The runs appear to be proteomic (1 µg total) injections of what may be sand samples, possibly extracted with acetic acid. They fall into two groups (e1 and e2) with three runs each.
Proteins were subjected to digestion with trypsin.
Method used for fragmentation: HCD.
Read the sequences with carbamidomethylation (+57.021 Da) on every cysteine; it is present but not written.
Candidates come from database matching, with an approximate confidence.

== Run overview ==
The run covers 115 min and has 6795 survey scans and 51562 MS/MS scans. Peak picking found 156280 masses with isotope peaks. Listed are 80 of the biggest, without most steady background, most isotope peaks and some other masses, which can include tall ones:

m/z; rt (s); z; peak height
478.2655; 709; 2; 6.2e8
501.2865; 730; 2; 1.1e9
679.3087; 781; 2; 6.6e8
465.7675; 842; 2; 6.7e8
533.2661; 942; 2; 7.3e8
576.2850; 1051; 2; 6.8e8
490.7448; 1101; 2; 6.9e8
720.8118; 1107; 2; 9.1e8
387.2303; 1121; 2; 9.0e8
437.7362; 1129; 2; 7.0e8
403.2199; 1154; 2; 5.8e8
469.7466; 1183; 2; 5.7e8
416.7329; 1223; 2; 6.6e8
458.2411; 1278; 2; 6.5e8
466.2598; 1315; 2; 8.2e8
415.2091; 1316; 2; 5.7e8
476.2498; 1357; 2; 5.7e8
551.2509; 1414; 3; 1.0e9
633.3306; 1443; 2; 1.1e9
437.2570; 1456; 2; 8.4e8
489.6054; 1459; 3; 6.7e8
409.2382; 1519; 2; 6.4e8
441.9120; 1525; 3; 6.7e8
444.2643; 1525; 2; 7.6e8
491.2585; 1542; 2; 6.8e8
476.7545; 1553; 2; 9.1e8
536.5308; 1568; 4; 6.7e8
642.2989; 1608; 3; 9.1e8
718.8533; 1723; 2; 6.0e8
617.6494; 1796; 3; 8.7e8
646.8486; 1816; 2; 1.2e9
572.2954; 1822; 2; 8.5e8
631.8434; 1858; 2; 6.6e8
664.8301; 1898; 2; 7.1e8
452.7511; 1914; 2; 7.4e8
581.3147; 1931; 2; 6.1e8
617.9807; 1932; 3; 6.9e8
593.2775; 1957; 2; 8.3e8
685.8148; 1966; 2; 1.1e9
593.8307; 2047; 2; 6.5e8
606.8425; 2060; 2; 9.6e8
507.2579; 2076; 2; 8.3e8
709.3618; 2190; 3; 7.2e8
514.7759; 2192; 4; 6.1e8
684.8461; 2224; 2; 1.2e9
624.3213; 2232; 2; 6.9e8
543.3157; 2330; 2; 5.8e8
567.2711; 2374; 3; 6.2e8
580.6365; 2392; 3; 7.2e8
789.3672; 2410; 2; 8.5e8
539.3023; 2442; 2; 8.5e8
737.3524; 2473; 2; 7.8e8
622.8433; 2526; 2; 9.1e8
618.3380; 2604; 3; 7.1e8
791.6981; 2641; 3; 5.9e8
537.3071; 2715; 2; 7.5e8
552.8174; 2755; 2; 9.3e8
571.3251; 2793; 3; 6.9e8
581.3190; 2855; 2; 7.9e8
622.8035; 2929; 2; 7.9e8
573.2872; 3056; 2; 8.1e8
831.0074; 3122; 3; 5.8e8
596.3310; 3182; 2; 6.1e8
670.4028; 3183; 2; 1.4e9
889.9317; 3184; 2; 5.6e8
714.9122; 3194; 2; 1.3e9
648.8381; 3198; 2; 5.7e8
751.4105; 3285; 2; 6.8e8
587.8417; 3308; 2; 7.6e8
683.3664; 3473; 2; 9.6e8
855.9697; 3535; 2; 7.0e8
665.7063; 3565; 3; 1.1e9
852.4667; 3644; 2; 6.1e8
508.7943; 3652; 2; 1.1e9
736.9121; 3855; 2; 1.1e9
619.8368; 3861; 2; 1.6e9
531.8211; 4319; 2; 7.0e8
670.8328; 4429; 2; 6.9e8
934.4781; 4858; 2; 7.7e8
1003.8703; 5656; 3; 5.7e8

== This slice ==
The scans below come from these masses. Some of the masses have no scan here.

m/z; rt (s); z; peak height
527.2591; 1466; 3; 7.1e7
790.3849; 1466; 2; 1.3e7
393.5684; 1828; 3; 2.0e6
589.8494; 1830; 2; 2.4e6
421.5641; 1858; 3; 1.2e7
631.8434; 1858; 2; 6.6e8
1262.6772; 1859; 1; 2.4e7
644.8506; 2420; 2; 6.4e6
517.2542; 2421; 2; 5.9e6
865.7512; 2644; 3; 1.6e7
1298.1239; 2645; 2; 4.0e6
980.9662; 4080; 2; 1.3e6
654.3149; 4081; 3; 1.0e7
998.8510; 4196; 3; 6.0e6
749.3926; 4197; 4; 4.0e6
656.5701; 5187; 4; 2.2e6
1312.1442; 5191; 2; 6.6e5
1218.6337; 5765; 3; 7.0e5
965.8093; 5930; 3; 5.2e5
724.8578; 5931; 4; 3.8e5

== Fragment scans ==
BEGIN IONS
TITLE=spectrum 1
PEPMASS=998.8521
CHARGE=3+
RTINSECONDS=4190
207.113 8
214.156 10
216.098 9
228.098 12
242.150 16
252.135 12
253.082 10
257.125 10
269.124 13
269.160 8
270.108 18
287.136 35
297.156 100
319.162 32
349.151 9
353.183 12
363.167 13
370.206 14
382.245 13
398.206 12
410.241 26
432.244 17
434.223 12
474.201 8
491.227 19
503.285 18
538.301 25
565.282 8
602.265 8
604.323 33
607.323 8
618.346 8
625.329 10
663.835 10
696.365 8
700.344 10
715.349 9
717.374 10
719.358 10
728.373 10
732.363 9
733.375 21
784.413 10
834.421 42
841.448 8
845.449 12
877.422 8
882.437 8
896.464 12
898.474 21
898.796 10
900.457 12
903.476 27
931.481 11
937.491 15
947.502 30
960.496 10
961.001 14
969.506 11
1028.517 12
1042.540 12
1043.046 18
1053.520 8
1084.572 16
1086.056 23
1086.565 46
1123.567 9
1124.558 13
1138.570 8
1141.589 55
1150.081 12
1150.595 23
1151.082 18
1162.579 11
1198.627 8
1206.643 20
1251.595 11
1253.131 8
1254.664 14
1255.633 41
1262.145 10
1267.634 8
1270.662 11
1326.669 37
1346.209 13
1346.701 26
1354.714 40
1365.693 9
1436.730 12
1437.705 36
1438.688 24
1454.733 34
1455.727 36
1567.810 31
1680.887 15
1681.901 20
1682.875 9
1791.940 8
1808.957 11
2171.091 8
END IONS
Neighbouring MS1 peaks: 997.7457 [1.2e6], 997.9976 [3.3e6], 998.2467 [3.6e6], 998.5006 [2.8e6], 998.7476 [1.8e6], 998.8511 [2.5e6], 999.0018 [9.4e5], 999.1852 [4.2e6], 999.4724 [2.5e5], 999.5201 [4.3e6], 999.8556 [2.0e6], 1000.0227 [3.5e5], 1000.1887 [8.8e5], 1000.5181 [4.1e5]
Fragment ions:
319.162,y3+
432.244,y4+
503.285,y5+
604.323,y6+
733.375,y7+
834.421,y8+
947.502,y9+
1084.572,y10+
1141.589,y11+
1255.633,y12+
1326.669,y13+
663.835,y13++
1454.733,y14+
1567.810,y15+
784.413,y15++
1680.887,y16+
1808.957,y17+
1042.540,y19++
2171.091,y20+
1086.056,y20++
1150.081,y21++
1206.643,y22++
1270.662,y23++
1354.714,y25++
903.476,y25+++
287.136,b3+
696.365,b7+
715.349,y7-H2O+
1123.567,y11-H2O+
1124.558,y11-NH3+
1436.730,y14-H2O+
1437.705,y14-NH3+
719.358,y14-NH3++
1791.940,y17-NH3+
896.464,y17-NH3++
960.496,y18-NH3++
1262.145,y23-NH3++
1346.209,y25-NH3++
269.124,b3-H2O+
270.108,b3-NH3+
565.282,b6-H2O+
214.156,internal QL-CO
216.098,internal QS
242.150,internal QL
257.125,internal QQ
297.156,internal PAQ
363.167,internal QSF
398.206,internal TPAQ
410.241,internal PAQL
491.227,internal QSFQ
538.301,internal PAQLQ
625.329,internal PAQLQS
961.001,y18-NH3++ isotope
1043.046,y19++ isotope
1086.565,y20++ isotope
1346.701,y25-NH3++ isotope
1455.727,y14+ isotope
1681.901,y16+ isotope
Best match: NATPAQLQSFQQLIQANGHLTETALDGK
Match probability: 99%

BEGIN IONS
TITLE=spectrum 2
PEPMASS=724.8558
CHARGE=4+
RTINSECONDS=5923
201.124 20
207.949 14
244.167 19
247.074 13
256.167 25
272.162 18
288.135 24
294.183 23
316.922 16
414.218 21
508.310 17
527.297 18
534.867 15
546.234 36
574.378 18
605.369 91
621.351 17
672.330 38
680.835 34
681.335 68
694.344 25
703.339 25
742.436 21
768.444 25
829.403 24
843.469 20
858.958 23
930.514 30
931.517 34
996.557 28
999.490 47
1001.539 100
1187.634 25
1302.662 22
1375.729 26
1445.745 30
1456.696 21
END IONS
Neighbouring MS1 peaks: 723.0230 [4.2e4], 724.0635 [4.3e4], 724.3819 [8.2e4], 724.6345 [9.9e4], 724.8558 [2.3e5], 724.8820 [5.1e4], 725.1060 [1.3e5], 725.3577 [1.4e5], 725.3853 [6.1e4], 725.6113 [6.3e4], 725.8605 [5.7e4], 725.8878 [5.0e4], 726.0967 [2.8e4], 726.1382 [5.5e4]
Fragment ions:
294.183,y2+
508.310,y4+
605.369,y5+
742.436,y6+
843.469,y7+
930.514,y8+
1001.539,y9+
1187.634,y11+
1302.662,y12+
546.234,b4-H2O+
288.135,a2+
256.167,internal ALA
272.162,internal SAL
931.517,y8+ isotope
Best match: EWFTMDALWSALAADSVASTHPLTFK picked at isotope +1
Match probability: 90%

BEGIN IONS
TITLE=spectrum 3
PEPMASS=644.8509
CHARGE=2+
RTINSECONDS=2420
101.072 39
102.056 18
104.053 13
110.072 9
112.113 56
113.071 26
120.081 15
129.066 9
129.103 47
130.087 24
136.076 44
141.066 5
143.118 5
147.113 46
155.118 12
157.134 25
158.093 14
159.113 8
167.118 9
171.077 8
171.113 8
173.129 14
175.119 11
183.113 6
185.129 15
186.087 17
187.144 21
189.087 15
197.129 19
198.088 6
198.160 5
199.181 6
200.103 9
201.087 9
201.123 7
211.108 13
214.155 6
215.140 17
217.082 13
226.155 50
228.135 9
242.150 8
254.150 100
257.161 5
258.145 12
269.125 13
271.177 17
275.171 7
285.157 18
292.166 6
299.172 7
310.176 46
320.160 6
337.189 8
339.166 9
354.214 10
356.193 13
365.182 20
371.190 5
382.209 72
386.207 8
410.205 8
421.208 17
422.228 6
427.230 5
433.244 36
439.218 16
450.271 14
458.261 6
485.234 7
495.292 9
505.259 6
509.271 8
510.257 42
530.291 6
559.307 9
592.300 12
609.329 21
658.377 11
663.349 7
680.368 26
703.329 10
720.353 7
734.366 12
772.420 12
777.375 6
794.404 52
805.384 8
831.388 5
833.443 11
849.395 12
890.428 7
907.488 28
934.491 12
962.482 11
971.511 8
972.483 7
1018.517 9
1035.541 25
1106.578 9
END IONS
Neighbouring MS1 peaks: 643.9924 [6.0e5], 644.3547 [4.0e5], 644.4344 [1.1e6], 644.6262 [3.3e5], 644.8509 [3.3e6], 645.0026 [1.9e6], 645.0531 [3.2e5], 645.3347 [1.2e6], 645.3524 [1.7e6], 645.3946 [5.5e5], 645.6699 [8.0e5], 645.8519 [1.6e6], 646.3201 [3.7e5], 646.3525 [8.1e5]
Fragment ions:
147.113,y1+
310.176,y2+
439.218,y3+
510.257,y4+
794.404,y7+
907.488,y8+
1035.541,y9+
254.150,b2+
382.209,b3+
495.292,b4+
609.329,b5+
680.368,b6+
129.103,y1-H2O+
130.087,y1-NH3+
292.166,y2-H2O+
421.208,y3-H2O+
777.375,y7-NH3+
1018.517,y9-NH3+
509.271,y9-H2O++
365.182,b3-NH3+
663.349,b6-NH3+
112.113,a1+
226.155,a2+
354.214,a3+
143.118,internal AV-CO
158.093,internal NA-CO
171.113,internal AV
186.087,internal NA
201.087,internal AE
214.155,internal QI-CO
228.135,internal IN
242.150,internal QI
285.157,internal NAV
299.172,internal INA
356.193,internal NQI
371.190,internal AVAE
427.230,internal QINA
101.072,imm(Q)
102.056,imm(E)
136.076,imm(Y)
Best match: (+26.02)-LNQINAVAEYK
Match probability: 85%

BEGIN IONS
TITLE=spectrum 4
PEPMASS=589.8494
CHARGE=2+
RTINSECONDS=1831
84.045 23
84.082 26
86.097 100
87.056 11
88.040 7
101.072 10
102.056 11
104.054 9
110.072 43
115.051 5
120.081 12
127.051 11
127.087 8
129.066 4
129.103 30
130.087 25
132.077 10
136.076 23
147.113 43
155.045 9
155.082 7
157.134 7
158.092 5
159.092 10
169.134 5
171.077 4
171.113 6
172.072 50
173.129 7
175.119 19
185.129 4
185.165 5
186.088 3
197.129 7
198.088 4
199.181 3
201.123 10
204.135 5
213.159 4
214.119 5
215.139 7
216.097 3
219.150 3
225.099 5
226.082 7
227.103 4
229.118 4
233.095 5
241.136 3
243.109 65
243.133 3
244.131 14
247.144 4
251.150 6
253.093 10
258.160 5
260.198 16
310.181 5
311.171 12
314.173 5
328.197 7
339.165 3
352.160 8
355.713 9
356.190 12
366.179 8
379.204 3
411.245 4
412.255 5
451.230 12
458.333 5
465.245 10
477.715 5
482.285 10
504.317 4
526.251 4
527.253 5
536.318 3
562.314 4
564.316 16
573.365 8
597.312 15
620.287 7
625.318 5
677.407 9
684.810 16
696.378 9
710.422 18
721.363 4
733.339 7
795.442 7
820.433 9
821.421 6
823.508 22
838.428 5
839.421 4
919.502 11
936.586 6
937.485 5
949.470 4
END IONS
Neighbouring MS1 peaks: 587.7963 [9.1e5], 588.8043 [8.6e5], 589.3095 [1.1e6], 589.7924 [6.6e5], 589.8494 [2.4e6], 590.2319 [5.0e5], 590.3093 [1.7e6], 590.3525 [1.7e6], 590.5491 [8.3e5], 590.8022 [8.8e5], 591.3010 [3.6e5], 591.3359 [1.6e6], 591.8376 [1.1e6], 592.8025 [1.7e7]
Fragment ions:
147.113,y1+
260.198,y2+
458.333,y4+
573.365,y5+
710.422,y6+
355.713,y6++
823.508,y7+
412.255,y7++
936.586,y8+
504.317,y9++
172.072,b2+
243.109,b3+
356.190,b4+
721.363,b7+
820.433,b8+
919.502,b9+
129.103,y1-H2O+
130.087,y1-NH3+
155.045,b2-NH3+
225.099,b3-H2O+
226.082,b3-NH3+
339.165,b4-NH3+
328.197,a4+
157.134,internal AI-CO
158.092,internal NA-CO
185.129,internal AI
185.165,internal VI-CO
186.088,internal NA
213.159,internal VI
251.150,internal IH
253.093,internal HD
314.173,internal DVV
352.160,internal HDV
366.179,internal IHD
451.230,internal HDVV
465.245,internal IHDV
84.082,imm(K-NH3)
86.097,imm(L/I)
87.056,imm(N)
88.040,imm(D)
110.072,imm(H)
Best match: GNAIIHDVVIK
Match probability: 99%

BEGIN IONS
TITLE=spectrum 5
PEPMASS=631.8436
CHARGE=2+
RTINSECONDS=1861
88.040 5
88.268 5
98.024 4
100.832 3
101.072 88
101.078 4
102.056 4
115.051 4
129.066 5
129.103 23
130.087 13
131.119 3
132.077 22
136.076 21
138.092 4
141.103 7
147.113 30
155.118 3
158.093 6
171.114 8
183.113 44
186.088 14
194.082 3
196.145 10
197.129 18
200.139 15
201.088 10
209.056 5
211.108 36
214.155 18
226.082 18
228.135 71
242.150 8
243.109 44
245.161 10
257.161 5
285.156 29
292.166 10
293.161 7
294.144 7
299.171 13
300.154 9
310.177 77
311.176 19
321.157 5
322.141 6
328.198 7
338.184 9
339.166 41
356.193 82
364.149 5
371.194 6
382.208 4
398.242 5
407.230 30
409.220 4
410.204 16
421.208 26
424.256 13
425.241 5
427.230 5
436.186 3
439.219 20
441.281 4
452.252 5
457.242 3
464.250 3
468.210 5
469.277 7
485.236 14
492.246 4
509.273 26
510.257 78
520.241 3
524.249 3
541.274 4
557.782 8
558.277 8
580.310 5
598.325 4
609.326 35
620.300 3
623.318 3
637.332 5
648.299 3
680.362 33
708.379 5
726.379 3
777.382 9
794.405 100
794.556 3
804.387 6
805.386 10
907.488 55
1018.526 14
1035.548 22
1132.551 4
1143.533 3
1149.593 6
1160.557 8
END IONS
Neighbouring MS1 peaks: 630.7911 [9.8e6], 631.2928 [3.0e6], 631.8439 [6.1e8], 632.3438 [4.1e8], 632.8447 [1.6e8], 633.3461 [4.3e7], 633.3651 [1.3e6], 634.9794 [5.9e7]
Compared with scan 3, the neutral mass is about 26.01 Da lighter. Shared peaks include that scan's y1+, y2+, y3+, y4+, y7+, y8+ and y9+. Moved by the same mass: that scan's b2+ to 228.135, b3+ to 356.193, b4+ to 469.277.
Fragment ions:
147.113,y1+
310.177,y2+
439.219,y3+
510.257,y4+
609.326,y5+
680.362,y6+
794.405,y7+
907.488,y8+
1035.548,y9+
1149.593,y10+
228.135,b2+
356.193,b3+
469.277,b4+
129.103,y1-H2O+
130.087,y1-NH3+
292.166,y2-H2O+
421.208,y3-H2O+
492.246,y4-H2O+
777.382,y7-NH3+
1018.526,y9-NH3+
509.273,y9-H2O++
211.108,b2-NH3+
338.184,b3-H2O+
339.166,b3-NH3+
452.252,b4-NH3+
637.332,b6-NH3+
200.139,a2+
328.198,a3+
441.281,a4+
158.093,internal NA-CO
171.114,internal AV
186.088,internal NA
201.088,internal AE
214.155,internal QI-CO
242.150,internal QI
243.109,internal NQ
285.156,internal NAV
299.171,internal INA
300.154,internal VAE
364.149,internal AEY
371.194,internal AVAE
398.242,internal INAV
427.230,internal QINA
101.072,imm(Q)
102.056,imm(E)
136.076,imm(Y)
Best match: LNQINAVAEYK
Match probability: 99%

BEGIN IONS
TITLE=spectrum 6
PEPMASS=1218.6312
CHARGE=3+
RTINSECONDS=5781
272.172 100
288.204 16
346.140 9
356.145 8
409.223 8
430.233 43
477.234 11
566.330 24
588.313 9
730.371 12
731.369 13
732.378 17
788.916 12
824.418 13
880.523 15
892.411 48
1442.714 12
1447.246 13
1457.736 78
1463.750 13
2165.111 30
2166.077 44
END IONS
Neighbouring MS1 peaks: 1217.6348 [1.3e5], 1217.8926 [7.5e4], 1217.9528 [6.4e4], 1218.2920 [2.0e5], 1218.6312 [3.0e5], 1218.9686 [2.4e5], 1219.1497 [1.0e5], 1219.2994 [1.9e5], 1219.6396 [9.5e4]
Fragment ions:
288.204,y2+
892.411,y7+
1457.736,y13+
477.234,b4+
1463.750,b13+
732.378,b13++
788.916,b14++
346.140,b3-H2O+
588.313,b5-NH3+
566.330,internal PAGINI
Best match: DTFLKPDFTALDVIAFGSSGIPAGINIPNYDDIR picked at isotope +1
Match probability: 60%

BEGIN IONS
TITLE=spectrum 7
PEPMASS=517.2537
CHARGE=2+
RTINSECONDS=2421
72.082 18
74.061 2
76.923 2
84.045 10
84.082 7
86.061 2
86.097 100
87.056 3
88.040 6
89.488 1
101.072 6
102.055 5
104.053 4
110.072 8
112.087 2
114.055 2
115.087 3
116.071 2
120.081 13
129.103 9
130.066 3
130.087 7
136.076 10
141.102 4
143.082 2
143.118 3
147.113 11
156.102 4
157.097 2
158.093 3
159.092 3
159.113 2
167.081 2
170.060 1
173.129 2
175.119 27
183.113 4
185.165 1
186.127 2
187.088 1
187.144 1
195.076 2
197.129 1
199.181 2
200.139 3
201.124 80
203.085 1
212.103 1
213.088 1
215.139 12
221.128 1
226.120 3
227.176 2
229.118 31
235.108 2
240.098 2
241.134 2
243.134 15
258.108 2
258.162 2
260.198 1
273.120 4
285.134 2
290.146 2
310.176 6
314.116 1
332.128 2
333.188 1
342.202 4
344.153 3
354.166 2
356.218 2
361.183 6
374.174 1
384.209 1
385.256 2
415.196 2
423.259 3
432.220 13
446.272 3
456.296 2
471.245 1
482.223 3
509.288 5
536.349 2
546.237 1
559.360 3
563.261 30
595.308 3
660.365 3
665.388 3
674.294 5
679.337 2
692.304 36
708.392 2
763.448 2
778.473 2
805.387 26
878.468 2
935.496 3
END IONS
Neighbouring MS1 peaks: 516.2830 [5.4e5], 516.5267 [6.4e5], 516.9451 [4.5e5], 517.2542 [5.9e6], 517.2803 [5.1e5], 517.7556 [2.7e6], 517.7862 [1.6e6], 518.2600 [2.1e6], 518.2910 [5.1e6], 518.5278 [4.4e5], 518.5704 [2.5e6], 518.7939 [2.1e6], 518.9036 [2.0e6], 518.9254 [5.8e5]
Fragment ions:
175.119,y1+
290.146,y2+
361.183,y3+
432.220,y4+
563.261,y5+
692.304,y6+
805.387,y7+
229.118,b2+
342.202,b3+
471.245,b4+
158.093,y1-NH3+
273.120,y2-NH3+
344.153,y3-NH3+
415.196,y4-NH3+
546.237,y5-NH3+
674.294,y6-H2O+
88.040,a1+
201.124,a2+
115.087,internal AA-CO
143.082,internal AA
199.181,internal II-CO
203.085,internal MA
215.139,internal IE-CO
227.176,internal II
243.134,internal IE
258.108,internal AAD
314.116,internal EMA-H2O
332.128,internal EMA
356.218,internal IIE
374.174,internal IEM
84.045,imm(E-H2O)
86.097,imm(L/I)
102.055,imm(E)
104.053,imm(M)
112.087,imm(R-NH3)
Best match: DIIEMAADR
Match probability: 99%
Likely interfering peptide: VGDGFILASR, charge 2, m/z 517.79; its peaks: b2+ 157.097, y3+ 333.188, y4+ 446.272, y5+ 559.360, y7+ 763.448, y8+ 878.468, y9+ 935.496

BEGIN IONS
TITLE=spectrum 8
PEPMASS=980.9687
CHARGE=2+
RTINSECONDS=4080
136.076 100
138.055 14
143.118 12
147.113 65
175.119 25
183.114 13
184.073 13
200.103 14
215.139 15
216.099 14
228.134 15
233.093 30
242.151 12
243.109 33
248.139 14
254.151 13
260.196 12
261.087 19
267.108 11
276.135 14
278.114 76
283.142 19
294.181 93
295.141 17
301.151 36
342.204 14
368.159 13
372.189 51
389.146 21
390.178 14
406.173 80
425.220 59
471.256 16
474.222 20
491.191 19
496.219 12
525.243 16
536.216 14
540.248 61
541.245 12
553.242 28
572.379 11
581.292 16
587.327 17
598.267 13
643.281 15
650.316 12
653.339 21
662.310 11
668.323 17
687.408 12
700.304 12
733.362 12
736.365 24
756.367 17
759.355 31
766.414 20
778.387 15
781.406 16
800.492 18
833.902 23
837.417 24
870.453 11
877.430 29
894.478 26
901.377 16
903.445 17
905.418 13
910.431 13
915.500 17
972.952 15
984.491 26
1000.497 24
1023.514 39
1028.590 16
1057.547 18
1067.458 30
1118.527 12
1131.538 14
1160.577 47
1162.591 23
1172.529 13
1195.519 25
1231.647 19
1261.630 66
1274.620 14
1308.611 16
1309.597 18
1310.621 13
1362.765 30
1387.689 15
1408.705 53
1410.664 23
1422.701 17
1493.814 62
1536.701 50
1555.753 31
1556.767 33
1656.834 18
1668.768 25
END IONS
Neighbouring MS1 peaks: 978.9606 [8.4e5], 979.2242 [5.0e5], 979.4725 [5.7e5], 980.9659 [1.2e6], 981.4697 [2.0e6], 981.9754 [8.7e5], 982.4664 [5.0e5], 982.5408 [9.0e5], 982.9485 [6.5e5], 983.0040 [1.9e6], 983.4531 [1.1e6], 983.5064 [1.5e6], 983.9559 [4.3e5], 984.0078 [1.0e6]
Fragment ions:
147.113,y1+
294.181,y2+
425.220,y3+
540.248,y4+
653.339,y5+
766.414,y6+
894.478,y7+
1023.514,y8+
1160.577,y9+
1261.630,y10+
1408.705,y11+
1555.753,y12+
778.387,y12++
278.114,b2+
406.173,b3+
553.242,b4+
700.304,b5+
1067.458,b8+
1195.519,b9+
598.267,b9++
1308.611,b10+
1536.701,b12+
833.902,y13-NH3++
261.087,b2-NH3+
389.146,b3-NH3+
536.216,b4-NH3+
525.243,a4+
242.151,internal QL
243.109,internal NQ
248.139,internal QF-CO
267.108,internal HE
276.135,internal QF
342.204,internal LLD
368.159,internal THE
390.178,internal NQF
496.219,internal THEQ
136.076,imm(Y)
1556.767,y12+ isotope
Best match: YNQFFTHEQLLDMFK
Match probability: 99%

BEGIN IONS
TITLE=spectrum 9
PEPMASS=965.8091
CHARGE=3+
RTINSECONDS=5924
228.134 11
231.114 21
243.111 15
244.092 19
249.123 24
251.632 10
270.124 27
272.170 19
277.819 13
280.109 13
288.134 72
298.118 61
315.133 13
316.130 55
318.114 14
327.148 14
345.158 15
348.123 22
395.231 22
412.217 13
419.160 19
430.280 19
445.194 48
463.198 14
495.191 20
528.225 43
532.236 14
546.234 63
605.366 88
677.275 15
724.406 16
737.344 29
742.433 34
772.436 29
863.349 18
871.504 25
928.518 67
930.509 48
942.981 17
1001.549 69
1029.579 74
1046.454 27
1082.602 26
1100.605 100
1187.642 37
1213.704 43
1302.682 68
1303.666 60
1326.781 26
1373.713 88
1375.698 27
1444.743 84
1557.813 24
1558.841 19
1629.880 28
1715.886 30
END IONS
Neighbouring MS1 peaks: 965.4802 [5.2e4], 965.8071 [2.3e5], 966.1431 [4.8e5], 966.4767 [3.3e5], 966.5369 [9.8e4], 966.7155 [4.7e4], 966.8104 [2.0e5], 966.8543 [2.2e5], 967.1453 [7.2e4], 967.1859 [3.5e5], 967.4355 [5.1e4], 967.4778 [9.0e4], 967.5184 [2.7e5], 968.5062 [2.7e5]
Fragment ions:
395.231,y3+
605.366,y5+
742.433,y6+
930.509,y8+
1001.549,y9+
1100.605,y10+
1187.642,y11+
1302.682,y12+
1373.713,y13+
1444.743,y14+
1557.813,y15+
1715.886,y17+
316.130,b2+
463.198,b3+
724.406,y6-H2O+
1082.602,y10-H2O+
942.981,y18-NH3++
298.118,b2-H2O+
445.194,b3-H2O+
546.234,b4-H2O+
677.275,b5-H2O+
863.349,b7-H2O+
288.134,a2+
231.114,internal FT-H2O
249.123,internal FT
318.114,internal MDA
327.148,internal WSA-H2O
345.158,internal WSA
348.123,internal TMD
419.160,internal TMDA
495.191,internal FTMD
Best match: EWFTMDALWSALAADSVASTHPLTFK
Match probability: 99%

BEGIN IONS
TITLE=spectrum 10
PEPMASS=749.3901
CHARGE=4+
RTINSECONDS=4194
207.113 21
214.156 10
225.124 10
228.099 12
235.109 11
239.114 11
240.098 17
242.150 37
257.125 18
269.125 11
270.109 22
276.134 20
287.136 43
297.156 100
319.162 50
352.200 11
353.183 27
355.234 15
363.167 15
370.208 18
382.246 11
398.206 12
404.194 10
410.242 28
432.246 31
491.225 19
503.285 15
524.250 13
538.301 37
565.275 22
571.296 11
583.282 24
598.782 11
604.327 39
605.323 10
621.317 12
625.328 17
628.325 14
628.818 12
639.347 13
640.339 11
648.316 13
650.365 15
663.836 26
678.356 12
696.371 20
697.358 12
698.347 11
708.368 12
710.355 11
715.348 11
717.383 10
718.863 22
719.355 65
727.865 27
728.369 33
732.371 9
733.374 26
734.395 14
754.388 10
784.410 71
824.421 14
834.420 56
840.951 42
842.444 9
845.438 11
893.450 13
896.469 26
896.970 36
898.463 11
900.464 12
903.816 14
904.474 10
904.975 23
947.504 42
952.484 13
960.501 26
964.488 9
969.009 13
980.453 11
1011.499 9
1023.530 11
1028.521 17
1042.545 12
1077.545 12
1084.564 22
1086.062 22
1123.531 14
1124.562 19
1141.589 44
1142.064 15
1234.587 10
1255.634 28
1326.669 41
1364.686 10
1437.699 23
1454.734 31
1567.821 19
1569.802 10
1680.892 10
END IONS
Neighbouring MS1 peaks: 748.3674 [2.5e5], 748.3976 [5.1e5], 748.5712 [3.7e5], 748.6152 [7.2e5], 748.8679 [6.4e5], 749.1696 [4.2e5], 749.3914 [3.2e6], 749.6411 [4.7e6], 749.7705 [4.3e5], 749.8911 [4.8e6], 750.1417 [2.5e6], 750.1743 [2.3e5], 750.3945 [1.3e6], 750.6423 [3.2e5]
The same neutral mass as scan 1, in a different charge state and at about the same time. Shared peaks include that scan's y13+, y13++, y14+, y15+, y15++, y16+, y19++ and y20++.
Fragment ions:
319.162,y3+
432.246,y4+
503.285,y5+
604.327,y6+
733.374,y7+
834.420,y8+
947.504,y9+
1084.564,y10+
1141.589,y11+
571.296,y11++
1255.634,y12+
628.325,y12++
1326.669,y13+
663.836,y13++
1454.734,y14+
727.865,y14++
1567.821,y15+
784.410,y15++
1680.892,y16+
840.951,y16++
904.975,y17++
969.009,y18++
1042.545,y19++
1086.062,y20++
287.136,b3+
583.282,b6+
696.371,b7+
824.421,b8+
1124.562,y11-NH3+
1437.699,y14-NH3+
718.863,y14-H2O++
719.355,y14-NH3++
896.469,y17-NH3++
960.501,y18-NH3++
1077.545,y20-NH3++
269.125,b3-H2O+
270.109,b3-NH3+
565.275,b6-H2O+
678.356,b7-H2O+
893.450,b9-H2O+
207.113,internal SF-CO
214.156,internal QL-CO
235.109,internal SF
242.150,internal QL
257.125,internal QQ
276.134,internal FQ
297.156,internal PAQ
352.200,internal HLT
355.234,internal QLI
363.167,internal QSF
370.208,internal QLQ
398.206,internal TPAQ
404.194,internal FQQ
410.242,internal PAQL
491.225,internal QSFQ
538.301,internal PAQLQ
625.328,internal PAQLQS
728.369,y14++ isotope
896.970,y17-NH3++ isotope
Best match: NATPAQLQSFQQLIQANGHLTETALDGK
Match probability: 99%

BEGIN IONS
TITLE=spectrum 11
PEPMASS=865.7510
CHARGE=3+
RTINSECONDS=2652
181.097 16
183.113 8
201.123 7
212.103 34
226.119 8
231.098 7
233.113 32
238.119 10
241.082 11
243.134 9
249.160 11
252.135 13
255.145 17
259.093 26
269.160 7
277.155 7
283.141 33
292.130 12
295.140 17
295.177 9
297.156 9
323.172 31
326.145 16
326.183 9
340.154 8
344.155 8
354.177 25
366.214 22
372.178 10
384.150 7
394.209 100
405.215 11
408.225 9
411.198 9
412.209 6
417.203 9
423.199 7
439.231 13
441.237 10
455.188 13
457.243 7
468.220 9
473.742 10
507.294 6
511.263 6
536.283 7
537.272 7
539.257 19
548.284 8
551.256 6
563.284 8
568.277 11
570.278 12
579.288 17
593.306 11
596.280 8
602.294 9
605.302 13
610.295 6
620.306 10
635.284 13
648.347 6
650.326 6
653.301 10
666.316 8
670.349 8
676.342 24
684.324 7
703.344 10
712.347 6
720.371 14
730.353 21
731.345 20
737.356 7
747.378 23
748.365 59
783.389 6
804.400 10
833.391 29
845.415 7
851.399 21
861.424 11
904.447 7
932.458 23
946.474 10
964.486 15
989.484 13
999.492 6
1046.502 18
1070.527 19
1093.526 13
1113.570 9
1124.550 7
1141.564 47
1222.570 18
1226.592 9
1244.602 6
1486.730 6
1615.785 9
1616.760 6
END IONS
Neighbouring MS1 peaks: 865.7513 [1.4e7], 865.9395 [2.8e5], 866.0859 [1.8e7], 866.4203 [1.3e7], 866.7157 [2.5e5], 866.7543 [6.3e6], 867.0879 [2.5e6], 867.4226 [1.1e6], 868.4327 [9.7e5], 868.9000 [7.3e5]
Fragment ions:
233.113,y2+
277.155,b2+
405.215,b3+
563.284,b5+
620.306,b6+
748.365,b8+
845.415,b9+
999.492,b11+
1070.527,b12+
1141.564,b13+
602.294,b6-H2O+
730.353,b8-H2O+
1124.550,b13-NH3+
249.160,a2+
720.371,a8+
1113.570,a13+
Best match: LYQSAGGAPPGAAPGGAAGGAGGPTIEEVD
Match probability: 90%

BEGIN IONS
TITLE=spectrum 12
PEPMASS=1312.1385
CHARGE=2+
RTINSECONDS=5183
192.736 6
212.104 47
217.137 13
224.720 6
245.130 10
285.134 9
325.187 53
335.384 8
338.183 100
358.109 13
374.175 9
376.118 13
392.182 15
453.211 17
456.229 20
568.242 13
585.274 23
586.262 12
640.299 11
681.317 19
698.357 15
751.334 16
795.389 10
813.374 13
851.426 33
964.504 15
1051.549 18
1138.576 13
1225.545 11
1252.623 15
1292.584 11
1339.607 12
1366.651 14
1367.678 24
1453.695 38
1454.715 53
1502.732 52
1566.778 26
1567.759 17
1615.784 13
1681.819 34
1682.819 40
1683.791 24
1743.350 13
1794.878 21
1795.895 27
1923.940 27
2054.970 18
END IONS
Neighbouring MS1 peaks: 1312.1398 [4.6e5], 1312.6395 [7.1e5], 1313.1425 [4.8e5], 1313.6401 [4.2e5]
Fragment ions:
338.183,y2+
453.211,y3+
568.242,y4+
681.317,y5+
851.426,y7+
964.504,y8+
1051.549,y9+
1138.576,y10+
1252.623,y11+
1366.651,y12+
1453.695,y13+
1566.778,y14+
1681.819,y15+
1794.878,y16+
1923.940,y17+
2054.970,y18+
245.130,b2+
456.229,b4+
217.137,a2+
212.104,internal PN
325.187,internal LPN
374.175,internal LME
585.274,internal PNLME
698.357,internal PNLMEL
1682.819,y15+ isotope
1795.895,y16+ isotope
Best match: MLPNLMELDLSNNSSLGLLDDYR
Match probability: 99%

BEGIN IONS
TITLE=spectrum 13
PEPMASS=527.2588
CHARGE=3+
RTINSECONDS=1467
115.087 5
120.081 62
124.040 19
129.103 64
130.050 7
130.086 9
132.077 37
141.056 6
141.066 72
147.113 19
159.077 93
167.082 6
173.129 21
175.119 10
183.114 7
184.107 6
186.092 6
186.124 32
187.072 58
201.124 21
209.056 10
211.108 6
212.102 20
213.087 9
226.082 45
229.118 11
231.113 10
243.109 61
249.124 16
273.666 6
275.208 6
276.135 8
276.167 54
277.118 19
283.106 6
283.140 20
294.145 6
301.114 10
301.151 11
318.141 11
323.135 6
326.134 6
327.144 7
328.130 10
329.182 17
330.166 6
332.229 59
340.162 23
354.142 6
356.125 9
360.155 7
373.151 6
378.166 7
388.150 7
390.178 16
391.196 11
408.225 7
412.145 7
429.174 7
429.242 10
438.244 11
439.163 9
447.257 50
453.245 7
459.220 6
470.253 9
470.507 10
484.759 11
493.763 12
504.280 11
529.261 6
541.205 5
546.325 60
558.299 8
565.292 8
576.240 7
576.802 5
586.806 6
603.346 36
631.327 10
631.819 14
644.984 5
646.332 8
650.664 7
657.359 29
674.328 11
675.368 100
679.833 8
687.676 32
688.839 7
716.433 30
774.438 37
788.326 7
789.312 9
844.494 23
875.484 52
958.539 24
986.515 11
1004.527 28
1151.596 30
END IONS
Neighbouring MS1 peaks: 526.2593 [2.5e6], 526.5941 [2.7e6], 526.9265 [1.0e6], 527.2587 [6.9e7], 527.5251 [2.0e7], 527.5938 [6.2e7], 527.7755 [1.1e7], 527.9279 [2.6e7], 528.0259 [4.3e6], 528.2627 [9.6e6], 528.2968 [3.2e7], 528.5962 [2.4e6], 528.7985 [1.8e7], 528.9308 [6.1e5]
Fragment ions:
147.113,y1+
275.208,y2+
332.229,y3+
447.257,y4+
546.325,y5+
273.666,y5++
675.368,y6+
774.438,y7+
875.484,y8+
438.244,y8++
1004.527,y9+
1151.596,y10+
187.072,b2+
301.114,b3+
429.174,b4+
576.240,b5+
129.103,y1-H2O+
130.086,y1-NH3+
429.242,y4-H2O+
657.359,y6-H2O+
329.182,y6-H2O++
986.515,y9-H2O+
493.763,y9-H2O++
631.327,y11-H2O++
631.819,y11-NH3++
688.839,y12-NH3++
283.106,b3-H2O+
412.145,b4-NH3+
788.326,b7-H2O+
789.312,b7-NH3+
159.077,a2+
173.129,internal TV-CO
183.114,internal TV-H2O
186.124,internal GK
201.124,internal TV
211.108,internal VE-H2O
229.118,internal VE
243.109,internal NQ
249.124,internal FE-CO
276.135,internal QF
277.118,internal FE
301.151,internal DGK
330.166,internal ETV
360.155,internal FET-H2O
378.166,internal FET
390.178,internal NQF
120.081,imm(F)
Best match: GENQFETVEVDGKK
Match probability: 99%

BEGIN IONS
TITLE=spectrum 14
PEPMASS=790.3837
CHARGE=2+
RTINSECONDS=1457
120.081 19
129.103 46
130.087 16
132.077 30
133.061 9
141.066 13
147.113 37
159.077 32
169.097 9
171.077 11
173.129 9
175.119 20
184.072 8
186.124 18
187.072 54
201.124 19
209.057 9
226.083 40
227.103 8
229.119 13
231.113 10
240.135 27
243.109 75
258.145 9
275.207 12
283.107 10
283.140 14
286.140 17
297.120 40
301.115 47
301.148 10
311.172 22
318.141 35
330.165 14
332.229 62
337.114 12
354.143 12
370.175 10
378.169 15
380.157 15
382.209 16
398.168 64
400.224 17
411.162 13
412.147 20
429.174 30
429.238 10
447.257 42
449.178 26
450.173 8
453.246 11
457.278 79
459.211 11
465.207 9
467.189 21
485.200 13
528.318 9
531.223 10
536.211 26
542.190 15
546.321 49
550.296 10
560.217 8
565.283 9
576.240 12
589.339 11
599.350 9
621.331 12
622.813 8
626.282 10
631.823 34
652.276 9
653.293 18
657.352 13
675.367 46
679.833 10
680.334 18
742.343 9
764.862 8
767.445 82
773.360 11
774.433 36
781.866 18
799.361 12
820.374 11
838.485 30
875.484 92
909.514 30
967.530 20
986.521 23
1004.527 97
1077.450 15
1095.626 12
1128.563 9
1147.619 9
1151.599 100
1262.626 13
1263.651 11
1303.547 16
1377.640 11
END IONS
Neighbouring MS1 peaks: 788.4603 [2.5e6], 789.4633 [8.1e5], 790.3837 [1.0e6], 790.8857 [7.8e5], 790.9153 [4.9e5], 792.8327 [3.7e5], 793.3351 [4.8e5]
Same neutral mass as scan 13, in a different charge state and at about the same time. Recurring here: scan 13's y3+, y4+, y5+, y6+, y7+, y8+, y9+ and y10+.
Fragment ions:
147.113,y1+
275.207,y2+
332.229,y3+
447.257,y4+
546.321,y5+
675.367,y6+
774.433,y7+
875.484,y8+
1004.527,y9+
1151.599,y10+
187.072,b2+
301.115,b3+
429.174,b4+
576.240,b5+
129.103,y1-H2O+
130.087,y1-NH3+
528.318,y5-H2O+
657.352,y6-H2O+
986.521,y9-H2O+
1262.626,y11-NH3+
631.823,y11-NH3++
283.107,b3-H2O+
411.162,b4-H2O+
412.147,b4-NH3+
159.077,a2+
781.866,precursor-NH3++
173.129,internal TV-CO
186.124,internal GK
201.124,internal TV
229.119,internal VE
243.109,internal NQ
301.148,internal DGK
330.165,internal ETV
378.169,internal FET
429.238,internal TVEV
459.211,internal ETVE
120.081,imm(F)
Best match: GENQFETVEVDGKK
Match probability: 99%

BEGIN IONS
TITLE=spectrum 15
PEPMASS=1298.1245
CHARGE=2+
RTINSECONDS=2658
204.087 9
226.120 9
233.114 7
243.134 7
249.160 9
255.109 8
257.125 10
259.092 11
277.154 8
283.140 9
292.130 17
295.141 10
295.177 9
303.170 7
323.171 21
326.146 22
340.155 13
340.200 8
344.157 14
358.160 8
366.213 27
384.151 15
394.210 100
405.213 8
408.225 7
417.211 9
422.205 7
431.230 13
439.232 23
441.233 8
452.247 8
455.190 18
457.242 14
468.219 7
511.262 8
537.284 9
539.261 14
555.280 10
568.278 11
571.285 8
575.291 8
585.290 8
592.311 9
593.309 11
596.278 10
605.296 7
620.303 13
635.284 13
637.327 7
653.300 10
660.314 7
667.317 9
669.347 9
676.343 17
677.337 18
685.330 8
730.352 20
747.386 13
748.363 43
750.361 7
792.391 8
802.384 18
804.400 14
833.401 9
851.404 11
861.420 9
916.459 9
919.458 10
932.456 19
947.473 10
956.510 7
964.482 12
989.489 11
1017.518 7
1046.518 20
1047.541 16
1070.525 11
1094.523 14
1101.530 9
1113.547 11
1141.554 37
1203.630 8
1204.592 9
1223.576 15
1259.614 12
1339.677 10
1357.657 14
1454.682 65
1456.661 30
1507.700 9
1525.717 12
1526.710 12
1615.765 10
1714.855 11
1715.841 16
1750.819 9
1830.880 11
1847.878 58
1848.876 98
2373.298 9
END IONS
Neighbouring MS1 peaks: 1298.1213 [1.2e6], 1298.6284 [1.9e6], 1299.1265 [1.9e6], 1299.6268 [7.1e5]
The same neutral mass as scan 11, in a different charge state and at about the same time. Recurring here: scan 11's b2+, b3+, b6+, b8+, b12+, b13+ and y2+.
Fragment ions:
233.114,y2+
802.384,y7+
1454.682,y17+
1525.717,y18+
1750.819,y21+
1847.878,y22+
277.154,b2+
405.213,b3+
620.303,b6+
748.363,b8+
1070.525,b12+
1141.554,b13+
1507.700,y18-H2O+
730.352,b8-H2O+
249.160,a2+
592.311,a6+
226.120,internal GAP
257.125,internal AGGA
283.140,internal GGAP
323.171,internal GAPP
344.157,internal QSAG
358.160,internal EEV
394.210,internal PPGAA
441.233,internal PTIE
669.347,internal PTIEEV
1526.710,y18+ isotope
1848.876,y22+ isotope
Best match: LYQSAGGAPPGAAPGGAAGGAGGPTIEEVD
Match probability: 90%

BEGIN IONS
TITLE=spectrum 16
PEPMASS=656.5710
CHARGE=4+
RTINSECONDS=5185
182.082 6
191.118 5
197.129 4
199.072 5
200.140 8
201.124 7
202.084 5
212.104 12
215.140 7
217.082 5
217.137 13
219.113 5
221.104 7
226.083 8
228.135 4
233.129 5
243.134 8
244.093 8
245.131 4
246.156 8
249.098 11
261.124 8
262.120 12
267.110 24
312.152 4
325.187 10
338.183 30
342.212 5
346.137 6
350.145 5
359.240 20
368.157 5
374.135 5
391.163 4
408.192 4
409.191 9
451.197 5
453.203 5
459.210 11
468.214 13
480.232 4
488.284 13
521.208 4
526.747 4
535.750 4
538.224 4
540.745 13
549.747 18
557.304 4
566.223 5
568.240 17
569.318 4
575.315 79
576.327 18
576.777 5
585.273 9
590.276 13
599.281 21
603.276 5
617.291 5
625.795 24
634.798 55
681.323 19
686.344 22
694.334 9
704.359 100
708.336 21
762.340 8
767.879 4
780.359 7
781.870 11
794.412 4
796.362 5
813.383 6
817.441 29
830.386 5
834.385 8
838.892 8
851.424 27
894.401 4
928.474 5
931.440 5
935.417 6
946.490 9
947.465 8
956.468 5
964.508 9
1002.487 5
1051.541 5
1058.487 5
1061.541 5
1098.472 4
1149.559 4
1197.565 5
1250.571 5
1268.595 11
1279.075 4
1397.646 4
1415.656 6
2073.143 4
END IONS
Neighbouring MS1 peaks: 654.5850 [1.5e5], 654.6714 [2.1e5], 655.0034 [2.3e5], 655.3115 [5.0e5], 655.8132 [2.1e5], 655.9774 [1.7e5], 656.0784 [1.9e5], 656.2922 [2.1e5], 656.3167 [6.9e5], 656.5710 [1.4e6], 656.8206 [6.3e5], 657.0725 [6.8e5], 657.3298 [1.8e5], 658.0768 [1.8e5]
Fragment ions:
246.156,y2+
359.240,y3+
488.284,y4+
575.315,y5+
704.359,y6+
817.441,y7+
946.490,y8+
267.110,b2+
368.157,b3+
935.417,b8+
468.214,b8++
549.747,b9++
1197.565,b10+
599.281,b10++
1268.595,b11+
634.798,b11++
1415.656,b12+
708.336,b12++
781.870,b13++
838.892,b14++
342.212,y3-NH3+
557.304,y5-H2O+
686.344,y6-H2O+
928.474,y8-H2O+
249.098,b2-H2O+
350.145,b3-H2O+
451.197,b4-H2O+
566.223,b5-H2O+
780.359,b7-H2O+
459.210,b8-H2O++
540.745,b9-H2O++
590.276,b10-H2O++
1250.571,b11-H2O+
625.795,b11-H2O++
1397.646,b12-H2O+
830.386,b14-NH3++
894.401,b15-H2O++
191.118,internal AF-CO
197.129,internal IT-H2O
199.072,internal TD-H2O
215.140,internal IT
217.082,internal TD
219.113,internal AF
226.083,internal NE-H2O
243.134,internal EL
244.093,internal NE
262.120,internal FN
391.163,internal FNE
Best match: EHTTDITHYVAFFNELESELAR picked at isotope +1
Match probability: 90%

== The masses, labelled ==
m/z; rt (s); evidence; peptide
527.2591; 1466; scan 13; GENQFETVEVDGKK
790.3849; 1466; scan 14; GENQFETVEVDGKK
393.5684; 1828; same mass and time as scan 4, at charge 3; GNAIIHDVVIK
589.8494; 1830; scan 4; GNAIIHDVVIK
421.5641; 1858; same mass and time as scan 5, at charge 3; LNQINAVAEYK
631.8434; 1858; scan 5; LNQINAVAEYK
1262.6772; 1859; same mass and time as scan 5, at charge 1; LNQINAVAEYK
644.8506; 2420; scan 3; (+26.02)-LNQINAVAEYK
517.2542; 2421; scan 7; DIIEMAADR
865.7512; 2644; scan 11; LYQSAGGAPPGAAPGGAAGGAGGPTIEEVD
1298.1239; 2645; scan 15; LYQSAGGAPPGAAPGGAAGGAGGPTIEEVD
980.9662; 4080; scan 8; YNQFFTHEQLLDMFK
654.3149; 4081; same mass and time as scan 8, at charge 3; YNQFFTHEQLLDMFK
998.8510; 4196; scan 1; NATPAQLQSFQQLIQANGHLTETALDGK
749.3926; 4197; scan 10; NATPAQLQSFQQLIQANGHLTETALDGK
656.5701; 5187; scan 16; EHTTDITHYVAFFNELESELAR picked at isotope +1
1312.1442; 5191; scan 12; MLPNLMELDLSNNSSLGLLDDYR
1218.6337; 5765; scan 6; DTFLKPDFTALDVIAFGSSGIPAGINIPNYDDIR picked at isotope +1 (uncertain)
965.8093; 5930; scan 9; EWFTMDALWSALAADSVASTHPLTFK
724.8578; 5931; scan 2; EWFTMDALWSALAADSVASTHPLTFK picked at isotope +1